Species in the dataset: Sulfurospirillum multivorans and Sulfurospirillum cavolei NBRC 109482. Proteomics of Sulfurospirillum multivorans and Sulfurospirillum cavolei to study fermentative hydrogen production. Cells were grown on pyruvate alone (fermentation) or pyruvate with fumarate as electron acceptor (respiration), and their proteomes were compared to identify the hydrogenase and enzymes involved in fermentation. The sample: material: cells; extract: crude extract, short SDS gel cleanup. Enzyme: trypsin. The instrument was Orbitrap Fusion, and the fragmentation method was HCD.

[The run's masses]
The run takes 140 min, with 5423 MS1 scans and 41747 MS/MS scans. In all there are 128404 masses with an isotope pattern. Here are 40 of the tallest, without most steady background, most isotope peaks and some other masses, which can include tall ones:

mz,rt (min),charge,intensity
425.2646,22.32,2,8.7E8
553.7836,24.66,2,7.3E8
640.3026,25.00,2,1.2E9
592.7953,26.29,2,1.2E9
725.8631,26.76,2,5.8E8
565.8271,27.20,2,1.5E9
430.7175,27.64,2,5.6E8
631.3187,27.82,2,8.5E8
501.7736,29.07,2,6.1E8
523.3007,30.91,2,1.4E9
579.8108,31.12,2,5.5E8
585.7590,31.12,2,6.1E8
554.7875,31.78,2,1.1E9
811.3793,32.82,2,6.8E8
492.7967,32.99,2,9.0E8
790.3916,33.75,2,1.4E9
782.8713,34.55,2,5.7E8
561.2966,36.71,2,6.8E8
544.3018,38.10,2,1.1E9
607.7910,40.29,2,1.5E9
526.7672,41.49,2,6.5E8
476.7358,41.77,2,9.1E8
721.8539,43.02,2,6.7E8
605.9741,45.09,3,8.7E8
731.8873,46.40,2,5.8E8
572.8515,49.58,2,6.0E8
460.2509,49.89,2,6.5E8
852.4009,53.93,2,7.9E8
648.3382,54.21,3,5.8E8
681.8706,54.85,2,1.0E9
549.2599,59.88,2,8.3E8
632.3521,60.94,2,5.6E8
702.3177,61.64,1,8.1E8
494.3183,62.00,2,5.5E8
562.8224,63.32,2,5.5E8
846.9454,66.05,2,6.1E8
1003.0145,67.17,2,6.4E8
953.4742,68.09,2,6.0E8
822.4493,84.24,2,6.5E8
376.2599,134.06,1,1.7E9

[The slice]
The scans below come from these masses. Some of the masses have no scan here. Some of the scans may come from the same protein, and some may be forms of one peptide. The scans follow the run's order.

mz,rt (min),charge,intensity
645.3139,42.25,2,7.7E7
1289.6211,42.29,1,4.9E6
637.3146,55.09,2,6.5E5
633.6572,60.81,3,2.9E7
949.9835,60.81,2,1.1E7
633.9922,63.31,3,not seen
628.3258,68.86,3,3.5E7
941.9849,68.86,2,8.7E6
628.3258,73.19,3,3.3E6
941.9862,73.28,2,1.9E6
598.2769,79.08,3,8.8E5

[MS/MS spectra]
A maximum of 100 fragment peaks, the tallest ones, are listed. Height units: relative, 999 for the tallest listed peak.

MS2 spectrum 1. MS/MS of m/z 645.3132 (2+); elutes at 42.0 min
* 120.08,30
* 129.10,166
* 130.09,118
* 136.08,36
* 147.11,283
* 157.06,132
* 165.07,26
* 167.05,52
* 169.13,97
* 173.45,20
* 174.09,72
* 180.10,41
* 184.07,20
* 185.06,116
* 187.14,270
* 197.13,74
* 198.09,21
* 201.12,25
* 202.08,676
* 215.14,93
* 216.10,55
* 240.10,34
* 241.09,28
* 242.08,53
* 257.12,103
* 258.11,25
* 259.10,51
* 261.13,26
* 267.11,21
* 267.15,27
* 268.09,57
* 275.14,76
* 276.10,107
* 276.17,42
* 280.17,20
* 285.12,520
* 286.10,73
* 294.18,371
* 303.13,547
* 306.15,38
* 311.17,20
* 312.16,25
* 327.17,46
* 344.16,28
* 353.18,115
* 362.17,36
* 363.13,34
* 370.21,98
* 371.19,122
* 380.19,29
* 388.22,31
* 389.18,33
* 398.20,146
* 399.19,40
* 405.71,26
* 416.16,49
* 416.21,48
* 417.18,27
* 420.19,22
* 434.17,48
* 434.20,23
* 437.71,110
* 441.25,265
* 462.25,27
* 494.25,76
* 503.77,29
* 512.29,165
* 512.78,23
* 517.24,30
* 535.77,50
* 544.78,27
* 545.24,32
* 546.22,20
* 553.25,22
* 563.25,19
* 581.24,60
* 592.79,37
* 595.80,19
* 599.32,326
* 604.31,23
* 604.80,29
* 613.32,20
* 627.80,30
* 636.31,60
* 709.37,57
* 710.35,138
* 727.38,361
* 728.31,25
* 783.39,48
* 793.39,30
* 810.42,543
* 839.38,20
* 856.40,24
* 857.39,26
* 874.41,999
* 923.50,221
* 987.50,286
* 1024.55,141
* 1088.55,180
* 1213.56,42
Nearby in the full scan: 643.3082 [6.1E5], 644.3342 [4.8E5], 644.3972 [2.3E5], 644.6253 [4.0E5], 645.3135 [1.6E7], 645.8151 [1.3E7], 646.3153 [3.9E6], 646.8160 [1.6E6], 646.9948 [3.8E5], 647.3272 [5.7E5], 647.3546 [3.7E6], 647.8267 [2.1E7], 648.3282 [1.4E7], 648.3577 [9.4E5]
First choice: SNTIM[Oxidation]QSAFFK (0.99)
Source protein: Pyruvate-ferredoxin/flavodoxin oxidoreductase (por, A0AA86AQI5)
Peaks accounted for: 120.08 = F immonium; 129.10 = y(1)-18; 130.09 = y(1)-17; 147.11 = y(1); 174.09 = a(2); 184.07 = b(2)-18; 185.06 = b(2)-17; 187.14 = TI-28 internal; 197.13 = TI-18 internal; 198.09 = NT-18 internal; 202.08 = b(2); 215.14 = TI internal; 216.10 = NT internal; 261.13 = IM[Oxidation] internal; 275.14 = a(3); 276.10 = M[Oxidation]Q internal; 276.17 = y(2)-18; 285.12 = b(3)-18; 286.10 = b(3)-17; 294.18 = y(2); 303.13 = b(3); 306.15 = SAF internal; 344.16 = TIM[Oxidation]-18 internal; 362.17 = TIM[Oxidation] internal; 363.13 = M[Oxidation]QS internal; 388.22 = a(4); 389.18 = IM[Oxidation]Q internal; 398.20 = b(4)-18; 399.19 = b(4)-17; 405.71 = y(7)-64(2+); 416.21 = b(4); 434.17 = M[Oxidation]QSA internal; 434.20 = QSAF internal; 437.71 = y(7)(2+); 441.25 = y(3); 462.25 = y(8)-64(2+); 494.25 = y(8)(2+); 512.29 = y(4); 512.78 = y(9)-64(2+); 535.77 = y(9)-18(2+); 544.78 = y(9)(2+); 545.24 = b(5)-18; 546.22 = b(5)-17; 563.25 = b(5); 592.79 = y(10)-18(2+); 599.32 = y(5); 613.32 = parent-64(2+); 636.31 = parent-18(2+); 709.37 = y(6)-18; 710.35 = y(6)-17; 727.38 = y(6); 810.42 = y(7)-64; 856.40 = y(7)-18; 857.39 = y(7)-17; 874.41 = y(7); 923.50 = y(8)-64; 987.50 = y(8); 1024.55 = y(9)-64; 1088.55 = y(9)

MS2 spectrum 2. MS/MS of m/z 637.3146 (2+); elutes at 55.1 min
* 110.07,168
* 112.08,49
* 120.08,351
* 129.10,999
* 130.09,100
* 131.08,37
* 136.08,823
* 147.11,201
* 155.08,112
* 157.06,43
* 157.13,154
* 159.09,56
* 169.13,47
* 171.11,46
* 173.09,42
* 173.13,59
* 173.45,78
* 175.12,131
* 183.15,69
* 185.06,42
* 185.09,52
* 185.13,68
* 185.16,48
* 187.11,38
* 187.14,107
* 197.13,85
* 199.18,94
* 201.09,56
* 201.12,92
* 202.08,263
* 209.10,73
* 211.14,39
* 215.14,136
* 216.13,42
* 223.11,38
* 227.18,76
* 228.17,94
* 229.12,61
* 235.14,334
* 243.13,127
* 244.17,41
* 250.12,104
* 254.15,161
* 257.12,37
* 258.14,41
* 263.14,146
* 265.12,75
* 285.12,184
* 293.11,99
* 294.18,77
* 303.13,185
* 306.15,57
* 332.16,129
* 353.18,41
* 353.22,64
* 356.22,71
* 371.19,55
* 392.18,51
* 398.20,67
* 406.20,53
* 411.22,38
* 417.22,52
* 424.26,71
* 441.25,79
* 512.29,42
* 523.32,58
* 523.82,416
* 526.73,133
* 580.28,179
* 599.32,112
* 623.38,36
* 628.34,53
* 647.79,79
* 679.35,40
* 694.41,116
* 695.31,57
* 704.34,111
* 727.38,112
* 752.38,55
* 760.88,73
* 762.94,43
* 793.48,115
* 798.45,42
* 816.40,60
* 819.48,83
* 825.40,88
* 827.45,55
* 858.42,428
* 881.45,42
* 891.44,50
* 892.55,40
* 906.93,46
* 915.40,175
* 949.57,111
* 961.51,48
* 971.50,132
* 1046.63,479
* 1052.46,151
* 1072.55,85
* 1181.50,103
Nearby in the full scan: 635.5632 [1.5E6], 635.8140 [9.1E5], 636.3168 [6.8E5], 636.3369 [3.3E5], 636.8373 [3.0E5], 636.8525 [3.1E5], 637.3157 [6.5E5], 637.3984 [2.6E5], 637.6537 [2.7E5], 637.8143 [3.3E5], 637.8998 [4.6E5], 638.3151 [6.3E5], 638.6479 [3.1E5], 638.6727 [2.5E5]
Relative to scan 1, the neutral mass is about 16.00 Da lighter. The peaks in common include scan 1's b(2), b(3), y(1), y(2), y(3), y(4), y(5) and y(6). Moved by the same mass: that scan's y(7) to 858.42, y(8) to 971.50, y(9) to 1072.55.
First choice: SNTIMQSAFFK (0.99)
Source protein: Pyruvate-ferredoxin/flavodoxin oxidoreductase (por, A0AA86AQI5)
Peaks accounted for: 120.08 = F immonium; 129.10 = y(1)-18; 130.09 = y(1)-17; 147.11 = y(1); 185.06 = b(2)-17; 202.08 = b(2); 285.12 = b(3)-18; 294.18 = y(2); 303.13 = b(3); 306.15 = SAF internal; 398.20 = b(4)-18; 441.25 = y(3); 512.29 = y(4); 599.32 = y(5); 727.38 = y(6); 858.42 = y(7); 971.50 = y(8); 1072.55 = y(9)
Probably mixed in: VYEILLEHGYDYGNRA, 3+, precursor 637.98. Ions: 263.14 = b(2); 392.18 = b(3); 417.22 = y(4); 580.28 = y(5); 695.31 = y(6); 915.40 = y(8); 1052.46 = y(9); 1181.50 = y(10)

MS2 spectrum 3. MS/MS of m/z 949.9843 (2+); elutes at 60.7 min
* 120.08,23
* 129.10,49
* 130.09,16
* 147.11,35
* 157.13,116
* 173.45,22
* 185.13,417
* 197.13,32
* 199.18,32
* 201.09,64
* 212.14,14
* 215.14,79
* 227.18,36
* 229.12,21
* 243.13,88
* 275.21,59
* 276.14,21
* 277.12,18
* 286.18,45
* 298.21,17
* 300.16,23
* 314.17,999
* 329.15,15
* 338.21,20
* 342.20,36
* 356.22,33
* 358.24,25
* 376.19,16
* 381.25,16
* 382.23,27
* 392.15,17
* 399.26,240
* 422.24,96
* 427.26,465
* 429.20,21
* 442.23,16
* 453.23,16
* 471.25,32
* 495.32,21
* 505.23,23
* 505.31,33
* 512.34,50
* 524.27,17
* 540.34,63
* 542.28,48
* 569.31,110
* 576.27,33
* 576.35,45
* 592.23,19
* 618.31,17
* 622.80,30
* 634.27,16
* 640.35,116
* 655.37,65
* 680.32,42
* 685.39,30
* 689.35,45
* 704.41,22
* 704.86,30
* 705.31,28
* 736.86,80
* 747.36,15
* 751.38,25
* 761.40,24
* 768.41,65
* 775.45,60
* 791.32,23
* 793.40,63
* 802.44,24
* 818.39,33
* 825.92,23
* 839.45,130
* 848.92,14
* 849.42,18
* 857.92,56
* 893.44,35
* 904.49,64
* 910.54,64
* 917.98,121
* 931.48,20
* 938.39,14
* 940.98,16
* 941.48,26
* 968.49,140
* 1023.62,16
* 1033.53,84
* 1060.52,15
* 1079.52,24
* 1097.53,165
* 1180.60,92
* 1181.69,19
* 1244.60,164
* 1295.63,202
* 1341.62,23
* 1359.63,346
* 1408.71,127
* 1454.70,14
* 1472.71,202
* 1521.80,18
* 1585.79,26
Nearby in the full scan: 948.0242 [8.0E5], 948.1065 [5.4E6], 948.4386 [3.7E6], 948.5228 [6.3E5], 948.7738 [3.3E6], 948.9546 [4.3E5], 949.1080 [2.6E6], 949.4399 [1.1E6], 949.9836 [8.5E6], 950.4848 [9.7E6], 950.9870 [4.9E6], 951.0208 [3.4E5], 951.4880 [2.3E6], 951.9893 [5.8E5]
First choice: LAEIIDFEEAQAFM[Oxidation]KK (0.99)
Source protein: Pyruvate-ferredoxin/flavodoxin oxidoreductase (por, A0AA86AQI5)
Peaks accounted for: 120.08 = F immonium; 129.10 = y(1)-18; 130.09 = y(1)-17; 147.11 = y(1); 157.13 = a(2); 185.13 = b(2); 199.18 = II-28 internal; 201.09 = AE internal; 215.14 = EI-28 internal; 227.18 = II internal; 229.12 = ID internal; 243.13 = EI internal; 275.21 = y(2); 276.14 = M[Oxidation]K internal; 277.12 = FE internal; 286.18 = a(3); 314.17 = b(3); 329.15 = EAQ internal; 338.21 = EII-18 internal; 342.20 = IID internal; 356.22 = EII internal; 358.24 = y(3)-64; 376.19 = IDF internal; 392.15 = DFE internal; 399.26 = a(4); 422.24 = y(3); 427.26 = b(4); 471.25 = EIID internal; 505.23 = IDFE internal; 505.31 = y(4)-64; 512.34 = a(5); 540.34 = b(5); 569.31 = y(4); 576.35 = y(5)-64; 622.80 = y(10)(2+); 640.35 = y(5); 655.37 = b(6); 680.32 = y(11)(2+); 704.41 = y(6)-64; 704.86 = y(12)-64(2+); 736.86 = y(12)(2+); 751.38 = y(6)-17; 761.40 = y(13)-64(2+); 768.41 = y(6); 775.45 = y(7)-64; 793.40 = y(13)(2+); 802.44 = b(7); 825.92 = y(14)-64(2+); 839.45 = y(7); 848.92 = y(14)-18(2+); 849.42 = y(14)-18(2+) iso1; 857.92 = y(14)(2+); 893.44 = y(15)(2+); 904.49 = y(8)-64; 917.98 = parent-64(2+); 931.48 = b(8); 940.98 = parent-18(2+); 941.48 = parent-17(2+); 968.49 = y(8); 1033.53 = y(9)-64; 1060.52 = b(9); 1079.52 = y(9)-18; 1097.53 = y(9); 1180.60 = y(10)-64; 1244.60 = y(10); 1295.63 = y(11)-64; 1341.62 = y(11)-18; 1359.63 = y(11); 1408.71 = y(12)-64; 1454.70 = y(12)-18; 1472.71 = y(12); 1521.80 = y(13)-64; 1585.79 = y(13)

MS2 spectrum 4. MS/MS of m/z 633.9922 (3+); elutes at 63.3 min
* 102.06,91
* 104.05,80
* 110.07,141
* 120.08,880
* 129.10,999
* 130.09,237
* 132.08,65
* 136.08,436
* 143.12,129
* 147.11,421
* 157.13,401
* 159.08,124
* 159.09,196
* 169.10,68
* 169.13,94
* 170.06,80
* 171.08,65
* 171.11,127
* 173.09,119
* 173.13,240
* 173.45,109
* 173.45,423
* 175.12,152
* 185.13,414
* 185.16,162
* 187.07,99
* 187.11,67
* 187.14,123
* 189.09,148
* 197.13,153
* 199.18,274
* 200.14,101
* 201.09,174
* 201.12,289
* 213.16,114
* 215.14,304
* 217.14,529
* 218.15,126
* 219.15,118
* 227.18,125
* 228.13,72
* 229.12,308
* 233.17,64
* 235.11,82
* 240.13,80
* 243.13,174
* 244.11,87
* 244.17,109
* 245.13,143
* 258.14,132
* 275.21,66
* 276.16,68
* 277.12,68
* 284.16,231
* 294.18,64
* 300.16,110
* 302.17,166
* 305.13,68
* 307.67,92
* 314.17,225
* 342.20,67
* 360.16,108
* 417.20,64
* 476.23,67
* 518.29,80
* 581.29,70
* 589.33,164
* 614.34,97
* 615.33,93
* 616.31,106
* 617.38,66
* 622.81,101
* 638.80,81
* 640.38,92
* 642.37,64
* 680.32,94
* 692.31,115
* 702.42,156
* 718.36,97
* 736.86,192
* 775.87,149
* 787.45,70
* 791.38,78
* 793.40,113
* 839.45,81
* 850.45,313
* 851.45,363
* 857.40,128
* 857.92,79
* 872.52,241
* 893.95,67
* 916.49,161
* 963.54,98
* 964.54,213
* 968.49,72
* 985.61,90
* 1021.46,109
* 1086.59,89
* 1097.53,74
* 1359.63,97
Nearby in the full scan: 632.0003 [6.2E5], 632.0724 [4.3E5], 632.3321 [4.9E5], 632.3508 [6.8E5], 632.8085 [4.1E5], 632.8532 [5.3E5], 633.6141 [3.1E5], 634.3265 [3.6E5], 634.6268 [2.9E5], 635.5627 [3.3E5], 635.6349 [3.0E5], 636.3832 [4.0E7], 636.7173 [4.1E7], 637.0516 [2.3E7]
First choice: LAEIIDFEEAQAFM[Oxidation]KK selected as M+1 (0.99)
Source protein: Pyruvate-ferredoxin/flavodoxin oxidoreductase (por, A0AA86AQI5)
Peaks accounted for: 102.06 = E immonium; 104.05 = M immonium; 120.08 = F immonium; 129.10 = y(1)-18; 130.09 = y(1)-17; 147.11 = y(1); 157.13 = a(2); 185.13 = b(2); 275.21 = y(2); 314.17 = b(3); 342.20 = IID internal; 476.23 = y(8)-17(2+); 622.81 = y(10)(2+); 680.32 = y(11)(2+); 736.86 = y(12)(2+); 793.40 = y(13)(2+); 839.45 = y(7); 857.92 = y(14)(2+); 968.49 = y(8); 1097.53 = y(9); 1359.63 = y(11)

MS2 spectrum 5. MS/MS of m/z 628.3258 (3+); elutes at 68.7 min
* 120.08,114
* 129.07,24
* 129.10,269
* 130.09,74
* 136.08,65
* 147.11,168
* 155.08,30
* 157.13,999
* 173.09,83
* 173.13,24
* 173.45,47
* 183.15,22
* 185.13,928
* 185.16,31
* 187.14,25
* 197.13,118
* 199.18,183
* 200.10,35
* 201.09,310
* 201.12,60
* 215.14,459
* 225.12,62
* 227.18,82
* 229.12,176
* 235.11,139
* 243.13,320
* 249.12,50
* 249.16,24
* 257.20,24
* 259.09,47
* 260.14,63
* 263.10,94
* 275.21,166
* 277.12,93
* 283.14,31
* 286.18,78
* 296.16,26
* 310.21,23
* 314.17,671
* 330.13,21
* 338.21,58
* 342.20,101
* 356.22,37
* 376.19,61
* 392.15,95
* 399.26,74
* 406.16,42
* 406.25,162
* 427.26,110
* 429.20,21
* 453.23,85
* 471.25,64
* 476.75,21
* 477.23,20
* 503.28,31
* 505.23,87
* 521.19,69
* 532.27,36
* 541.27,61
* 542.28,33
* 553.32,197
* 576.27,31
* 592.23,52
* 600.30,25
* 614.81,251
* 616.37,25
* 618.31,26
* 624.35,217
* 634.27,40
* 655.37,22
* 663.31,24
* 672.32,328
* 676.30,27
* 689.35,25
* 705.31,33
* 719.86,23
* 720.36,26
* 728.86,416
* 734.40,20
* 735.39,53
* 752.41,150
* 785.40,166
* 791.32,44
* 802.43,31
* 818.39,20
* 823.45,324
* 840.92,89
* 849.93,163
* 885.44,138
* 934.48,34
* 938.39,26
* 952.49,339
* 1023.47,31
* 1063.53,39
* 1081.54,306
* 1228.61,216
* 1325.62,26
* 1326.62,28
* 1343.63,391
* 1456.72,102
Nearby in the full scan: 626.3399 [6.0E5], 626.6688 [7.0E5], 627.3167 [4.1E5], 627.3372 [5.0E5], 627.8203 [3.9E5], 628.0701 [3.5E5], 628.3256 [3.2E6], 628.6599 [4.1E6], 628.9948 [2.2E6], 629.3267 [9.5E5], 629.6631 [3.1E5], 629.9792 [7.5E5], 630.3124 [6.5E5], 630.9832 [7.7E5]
Relative to scan 3, the neutral mass is about 16.00 Da lighter. Shared peaks include that scan's b(2), b(3), b(4), b(6), b(7), y(1) and y(2). Moved by the same mass: scan 3's y(3) to 406.25, y(4) to 553.32, y(5) to 624.35, y(6) to 752.41, y(7) to 823.45.
First choice: LAEIIDFEEAQAFMKK (0.99)
Source protein: Pyruvate-ferredoxin/flavodoxin oxidoreductase (por, A0AA86AQI5)
Peaks accounted for: 120.08 = F immonium; 129.10 = y(1)-18; 130.09 = y(1)-17; 147.11 = y(1); 157.13 = a(2); 173.09 = AE-28 internal; 185.13 = b(2); 199.18 = II-28 internal; 200.10 = AQ internal; 201.09 = AE internal; 201.12 = ID-28 internal; 215.14 = EI-28 internal; 225.12 = EI-18 internal; 227.18 = II internal; 229.12 = ID internal; 235.11 = DF-28 internal; 243.13 = EI internal; 249.12 = FE-28 internal; 257.20 = y(2)-18; 259.09 = EE internal; 260.14 = MK internal; 263.10 = DF internal; 275.21 = y(2); 277.12 = FE internal; 286.18 = a(3); 296.16 = b(3)-18; 314.17 = b(3); 330.13 = EEA internal; 338.21 = EII-18 internal; 342.20 = IID internal; 356.22 = EII internal; 376.19 = IDF internal; 392.15 = DFE internal; 399.26 = a(4); 406.16 = FEE internal; 406.25 = y(3); 427.26 = b(4); 471.25 = EIID internal; 476.75 = y(8)(2+); 505.23 = IDFE internal; 521.19 = DFEE internal; 532.27 = y(9)-18(2+); 541.27 = y(9)(2+); 553.32 = y(4); 614.81 = y(10)(2+); 624.35 = y(5); 655.37 = b(6); 663.31 = y(11)-18(2+); 672.32 = y(11)(2+); 719.86 = y(12)-18(2+); 720.36 = y(12)-18(2+) iso1; 728.86 = y(12)(2+); 735.39 = y(6)-17; 752.41 = y(6); 785.40 = y(13)(2+); 802.43 = b(7); 823.45 = y(7); 840.92 = y(14)-18(2+); 849.93 = y(14)(2+); 885.44 = y(15)(2+); 934.48 = y(8)-18; 952.49 = y(8); 1063.53 = y(9)-18; 1081.54 = y(9); 1228.61 = y(10); 1325.62 = y(11)-18; 1326.62 = y(11)-18 iso1; 1343.63 = y(11); 1456.72 = y(12)

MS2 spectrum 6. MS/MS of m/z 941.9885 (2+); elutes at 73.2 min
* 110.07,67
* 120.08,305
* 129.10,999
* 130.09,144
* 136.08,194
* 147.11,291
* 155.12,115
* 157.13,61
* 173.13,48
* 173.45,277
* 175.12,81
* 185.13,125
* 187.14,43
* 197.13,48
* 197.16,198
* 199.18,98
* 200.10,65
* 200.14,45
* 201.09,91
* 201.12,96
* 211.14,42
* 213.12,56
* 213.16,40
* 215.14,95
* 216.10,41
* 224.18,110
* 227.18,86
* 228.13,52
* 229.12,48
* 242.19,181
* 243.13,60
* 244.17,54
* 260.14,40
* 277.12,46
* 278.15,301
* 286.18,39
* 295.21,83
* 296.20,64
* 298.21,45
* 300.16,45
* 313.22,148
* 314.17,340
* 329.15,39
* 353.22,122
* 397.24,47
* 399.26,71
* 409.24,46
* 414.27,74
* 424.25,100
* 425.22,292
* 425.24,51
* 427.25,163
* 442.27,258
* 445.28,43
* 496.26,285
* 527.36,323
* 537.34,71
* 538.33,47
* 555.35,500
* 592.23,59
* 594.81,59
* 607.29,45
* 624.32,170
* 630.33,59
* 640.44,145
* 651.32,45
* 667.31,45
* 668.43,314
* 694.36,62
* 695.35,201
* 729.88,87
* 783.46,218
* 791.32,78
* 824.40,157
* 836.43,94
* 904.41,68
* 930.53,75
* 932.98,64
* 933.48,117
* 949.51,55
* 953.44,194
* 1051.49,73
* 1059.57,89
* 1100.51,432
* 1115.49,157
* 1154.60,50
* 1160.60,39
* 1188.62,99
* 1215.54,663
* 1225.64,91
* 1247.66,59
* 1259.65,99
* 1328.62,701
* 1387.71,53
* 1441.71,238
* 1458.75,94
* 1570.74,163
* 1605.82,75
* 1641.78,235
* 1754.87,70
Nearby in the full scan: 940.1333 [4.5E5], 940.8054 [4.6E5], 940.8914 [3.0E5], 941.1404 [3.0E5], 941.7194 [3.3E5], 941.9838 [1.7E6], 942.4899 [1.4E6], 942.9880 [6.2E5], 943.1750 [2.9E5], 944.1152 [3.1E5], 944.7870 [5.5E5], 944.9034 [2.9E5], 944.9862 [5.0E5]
First choice: KLAEIIDFEEAQAFMK (0.99)
Source protein: Pyruvate-ferredoxin/flavodoxin oxidoreductase (por, A0AA86AQI5)
Peaks accounted for: 120.08 = F immonium; 129.10 = y(1)-18; 130.09 = y(1)-17; 147.11 = y(1); 157.13 = LA-28 internal; 185.13 = LA internal; 199.18 = II-28 internal; 200.10 = AQ internal; 201.09 = AE internal; 201.12 = ID-28 internal; 215.14 = EI-28 internal; 224.18 = b(2)-18; 227.18 = II internal; 229.12 = ID internal; 242.19 = b(2); 243.13 = EI internal; 260.14 = y(2)-18; 277.12 = FE internal; 278.15 = y(2); 295.21 = b(3)-18; 296.20 = b(3)-17; 313.22 = b(3); 314.17 = LAE internal; 329.15 = EAQ internal; 414.27 = a(4); 424.25 = b(4)-18; 425.22 = y(3); 425.24 = b(4)-17; 427.25 = LAEI internal; 442.27 = b(4); 496.26 = y(4); 527.36 = a(5); 537.34 = b(5)-18; 538.33 = b(5)-17; 555.35 = b(5); 594.81 = b(10)(2+); 607.29 = y(5)-17; 624.32 = y(5); 630.33 = b(11)(2+); 640.44 = a(6); 668.43 = b(6); 694.36 = b(12)(2+); 695.35 = y(6); 729.88 = b(13)(2+); 783.46 = b(7); 824.40 = y(7); 930.53 = b(8); 932.98 = parent-18(2+); 933.48 = parent-17(2+); 953.44 = y(8); 1059.57 = b(9); 1100.51 = y(9); 1188.62 = b(10); 1215.54 = y(10); 1259.65 = b(11); 1328.62 = y(11); 1387.71 = b(12); 1441.71 = y(12); 1458.75 = b(13); 1570.74 = y(13); 1605.82 = b(14); 1641.78 = y(14); 1754.87 = y(15)

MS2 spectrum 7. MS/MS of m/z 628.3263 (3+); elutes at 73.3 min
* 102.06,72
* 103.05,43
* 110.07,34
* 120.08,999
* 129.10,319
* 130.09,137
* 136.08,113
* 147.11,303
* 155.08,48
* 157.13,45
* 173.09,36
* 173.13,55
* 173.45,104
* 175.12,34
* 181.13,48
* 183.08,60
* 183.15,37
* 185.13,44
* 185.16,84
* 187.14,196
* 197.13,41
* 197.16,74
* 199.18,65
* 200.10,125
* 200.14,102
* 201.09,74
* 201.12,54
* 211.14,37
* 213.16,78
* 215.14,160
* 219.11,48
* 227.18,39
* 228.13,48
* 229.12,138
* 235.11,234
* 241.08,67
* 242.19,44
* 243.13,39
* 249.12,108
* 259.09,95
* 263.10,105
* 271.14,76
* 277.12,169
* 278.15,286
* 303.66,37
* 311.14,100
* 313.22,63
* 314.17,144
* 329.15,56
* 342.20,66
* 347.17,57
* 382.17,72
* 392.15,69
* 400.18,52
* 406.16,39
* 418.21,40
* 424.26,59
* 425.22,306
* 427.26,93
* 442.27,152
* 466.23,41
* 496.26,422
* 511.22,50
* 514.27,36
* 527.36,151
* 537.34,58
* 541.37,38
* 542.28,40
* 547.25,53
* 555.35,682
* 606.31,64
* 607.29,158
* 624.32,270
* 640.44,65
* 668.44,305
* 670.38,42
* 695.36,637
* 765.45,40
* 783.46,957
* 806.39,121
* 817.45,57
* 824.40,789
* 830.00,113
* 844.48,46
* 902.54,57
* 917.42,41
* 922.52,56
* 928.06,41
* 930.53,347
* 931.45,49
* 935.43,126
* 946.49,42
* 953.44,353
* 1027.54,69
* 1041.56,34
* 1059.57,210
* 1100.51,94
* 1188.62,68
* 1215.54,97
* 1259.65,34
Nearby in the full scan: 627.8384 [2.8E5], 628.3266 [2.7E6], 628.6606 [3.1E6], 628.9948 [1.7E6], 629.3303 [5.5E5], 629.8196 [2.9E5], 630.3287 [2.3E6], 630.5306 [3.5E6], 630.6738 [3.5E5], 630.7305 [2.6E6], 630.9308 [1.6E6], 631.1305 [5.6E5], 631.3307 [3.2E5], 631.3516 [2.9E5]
The same neutral mass as scan 6, at another charge and at about the same time. The peaks in common include scan 6's y(3), y(4), y(5), y(6), y(7), y(8), y(9) and y(10).
First choice: KLAEIIDFEEAQAFMK (0.99)
Source protein: Pyruvate-ferredoxin/flavodoxin oxidoreductase (por, A0AA86AQI5)
Peaks accounted for: 102.06 = E immonium; 120.08 = F immonium; 129.10 = y(1)-18; 130.09 = y(1)-17; 147.11 = y(1); 157.13 = LA-28 internal; 173.09 = AE-28 internal; 183.08 = AE-18 internal; 185.13 = LA internal; 199.18 = II-28 internal; 200.10 = AQ internal; 201.09 = AE internal; 201.12 = ID-28 internal; 215.14 = EI-28 internal; 219.11 = AF internal; 227.18 = II internal; 229.12 = ID internal; 235.11 = DF-28 internal; 241.08 = EE-18 internal; 242.19 = b(2); 243.13 = EI internal; 249.12 = FE-28 internal; 259.09 = EE internal; 263.10 = DF internal; 271.14 = AQA internal; 277.12 = FE internal; 278.15 = y(2); 311.14 = EAQ-18 internal; 313.22 = b(3); 314.17 = LAE internal; 329.15 = EAQ internal; 342.20 = IID internal; 347.17 = QAF internal; 392.15 = DFE internal; 400.18 = EAQA internal; 406.16 = FEE internal; 418.21 = AQAF internal; 424.26 = b(4)-18; 425.22 = y(3); 427.26 = LAEI internal; 442.27 = b(4); 496.26 = y(4); 527.36 = a(5); 537.34 = b(5)-18; 555.35 = b(5); 607.29 = y(5)-17; 624.32 = y(5); 640.44 = a(6); 668.44 = b(6); 695.36 = y(6); 765.45 = b(7)-18; 783.46 = b(7); 806.39 = y(7)-18; 824.40 = y(7); 902.54 = a(8); 930.53 = b(8); 935.43 = y(8)-18; 953.44 = y(8); 1041.56 = b(9)-18; 1059.57 = b(9); 1100.51 = y(9); 1188.62 = b(10); 1215.54 = y(10); 1259.65 = b(11)

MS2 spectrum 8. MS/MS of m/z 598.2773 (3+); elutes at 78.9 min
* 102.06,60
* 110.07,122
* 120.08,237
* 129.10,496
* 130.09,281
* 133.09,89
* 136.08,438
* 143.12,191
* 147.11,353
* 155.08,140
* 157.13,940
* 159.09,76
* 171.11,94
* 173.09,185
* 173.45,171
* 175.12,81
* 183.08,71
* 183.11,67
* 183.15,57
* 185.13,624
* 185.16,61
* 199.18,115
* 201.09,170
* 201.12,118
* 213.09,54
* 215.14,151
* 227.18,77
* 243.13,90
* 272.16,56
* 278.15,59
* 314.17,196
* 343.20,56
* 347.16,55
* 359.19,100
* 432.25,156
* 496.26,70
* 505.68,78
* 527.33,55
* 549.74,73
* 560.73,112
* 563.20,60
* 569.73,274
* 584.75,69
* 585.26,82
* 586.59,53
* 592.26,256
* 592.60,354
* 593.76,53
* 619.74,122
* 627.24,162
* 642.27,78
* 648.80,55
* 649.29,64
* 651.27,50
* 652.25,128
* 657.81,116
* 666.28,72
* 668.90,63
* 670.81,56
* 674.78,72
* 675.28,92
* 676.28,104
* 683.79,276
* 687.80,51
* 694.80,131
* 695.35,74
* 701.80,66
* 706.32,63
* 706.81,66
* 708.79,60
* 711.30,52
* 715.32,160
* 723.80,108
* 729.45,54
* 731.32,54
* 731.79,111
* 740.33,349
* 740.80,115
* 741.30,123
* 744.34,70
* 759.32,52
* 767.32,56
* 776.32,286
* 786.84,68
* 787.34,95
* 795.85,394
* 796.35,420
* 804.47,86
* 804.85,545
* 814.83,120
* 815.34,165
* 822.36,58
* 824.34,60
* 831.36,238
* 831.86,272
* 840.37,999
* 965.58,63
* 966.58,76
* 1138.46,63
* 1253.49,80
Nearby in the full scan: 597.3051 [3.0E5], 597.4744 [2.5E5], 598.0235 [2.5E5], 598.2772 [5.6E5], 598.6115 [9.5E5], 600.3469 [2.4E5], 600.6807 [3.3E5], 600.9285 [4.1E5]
Against scan 5, this peptide measures about 90.15 Da lighter. Shared peaks include scan 5's b(2), b(3) and y(1). Shifted by that mass, divided by the ion's charge: scan 5's y(10) to 1138.46 (y(9) here), y(10)(2+) to 569.73 (y(9)(2+) here), y(11) to 1253.49 (y(10) here), y(11)(2+) to 627.24 (y(10)(2+) here), y(12)(2+) to 683.79 (y(11)(2+) here).
First choice: LAEIIDFEEAQAFMK and a calcium ion in place of two protons (+37.947 Da), position not fixed by the fragments (0.90)
Source protein: Pyruvate-ferredoxin/flavodoxin oxidoreductase (por, A0AA86AQI5)
Peaks accounted for: 102.06 = E immonium; 120.08 = F immonium; 129.10 = y(1)-18; 130.09 = y(1)-17; 147.11 = y(1); 157.13 = a(2); 173.09 = AE-28 internal; 183.08 = AE-18 internal; 185.13 = b(2); 199.18 = II-28 internal; 201.09 = AE internal; 215.14 = EI-28 internal; 227.18 = II internal; 243.13 = EI internal; 278.15 = y(2); 314.17 = b(3); 496.26 = y(4); 560.73 = y(9)-18(2+); 569.73 = y(9)(2+); 592.60 = parent-17(3+); 627.24 = y(10)(2+); 674.78 = y(11)-18(2+); 675.28 = y(11)-18(2+) iso1; 683.79 = y(11)(2+); 695.35 = y(6); 731.32 = y(12)-18(2+); 740.33 = y(12)(2+); 795.85 = y(13)-18(2+); 796.35 = y(13)-18(2+) iso1; 804.85 = y(13)(2+); 831.36 = y(14)-18(2+); 831.86 = y(14)-18(2+) iso1; 840.37 = y(14)(2+); 1138.46 = y(9); 1253.49 = y(10)

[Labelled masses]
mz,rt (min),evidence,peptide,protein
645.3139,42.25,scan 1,SNTIM[Oxidation]QSAFFK,por
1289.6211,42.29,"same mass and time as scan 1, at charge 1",SNTIM[Oxidation]QSAFFK,por
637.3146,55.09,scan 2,SNTIMQSAFFK,por
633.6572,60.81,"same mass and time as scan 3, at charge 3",LAEIIDFEEAQAFM[Oxidation]KK,por
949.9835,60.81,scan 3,LAEIIDFEEAQAFM[Oxidation]KK,por
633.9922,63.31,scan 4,LAEIIDFEEAQAFM[Oxidation]KK selected as M+1,por
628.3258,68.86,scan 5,LAEIIDFEEAQAFMKK,por
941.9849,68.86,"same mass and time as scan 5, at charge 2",LAEIIDFEEAQAFMKK,por
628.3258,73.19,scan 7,KLAEIIDFEEAQAFMK,por
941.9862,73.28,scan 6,KLAEIIDFEEAQAFMK,por
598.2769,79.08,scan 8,"LAEIIDFEEAQAFMK and a calcium ion in place of two protons (+37.947 Da), position not fixed by the fragments",por

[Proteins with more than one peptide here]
- Scans 1, 2, 3, 4, 5, 6, 7 and 8: 4 peptides of Pyruvate-ferredoxin/flavodoxin oxidoreductase (por, A0AA86AQI5). These scans cover residues 557-583 of its 1187 residues.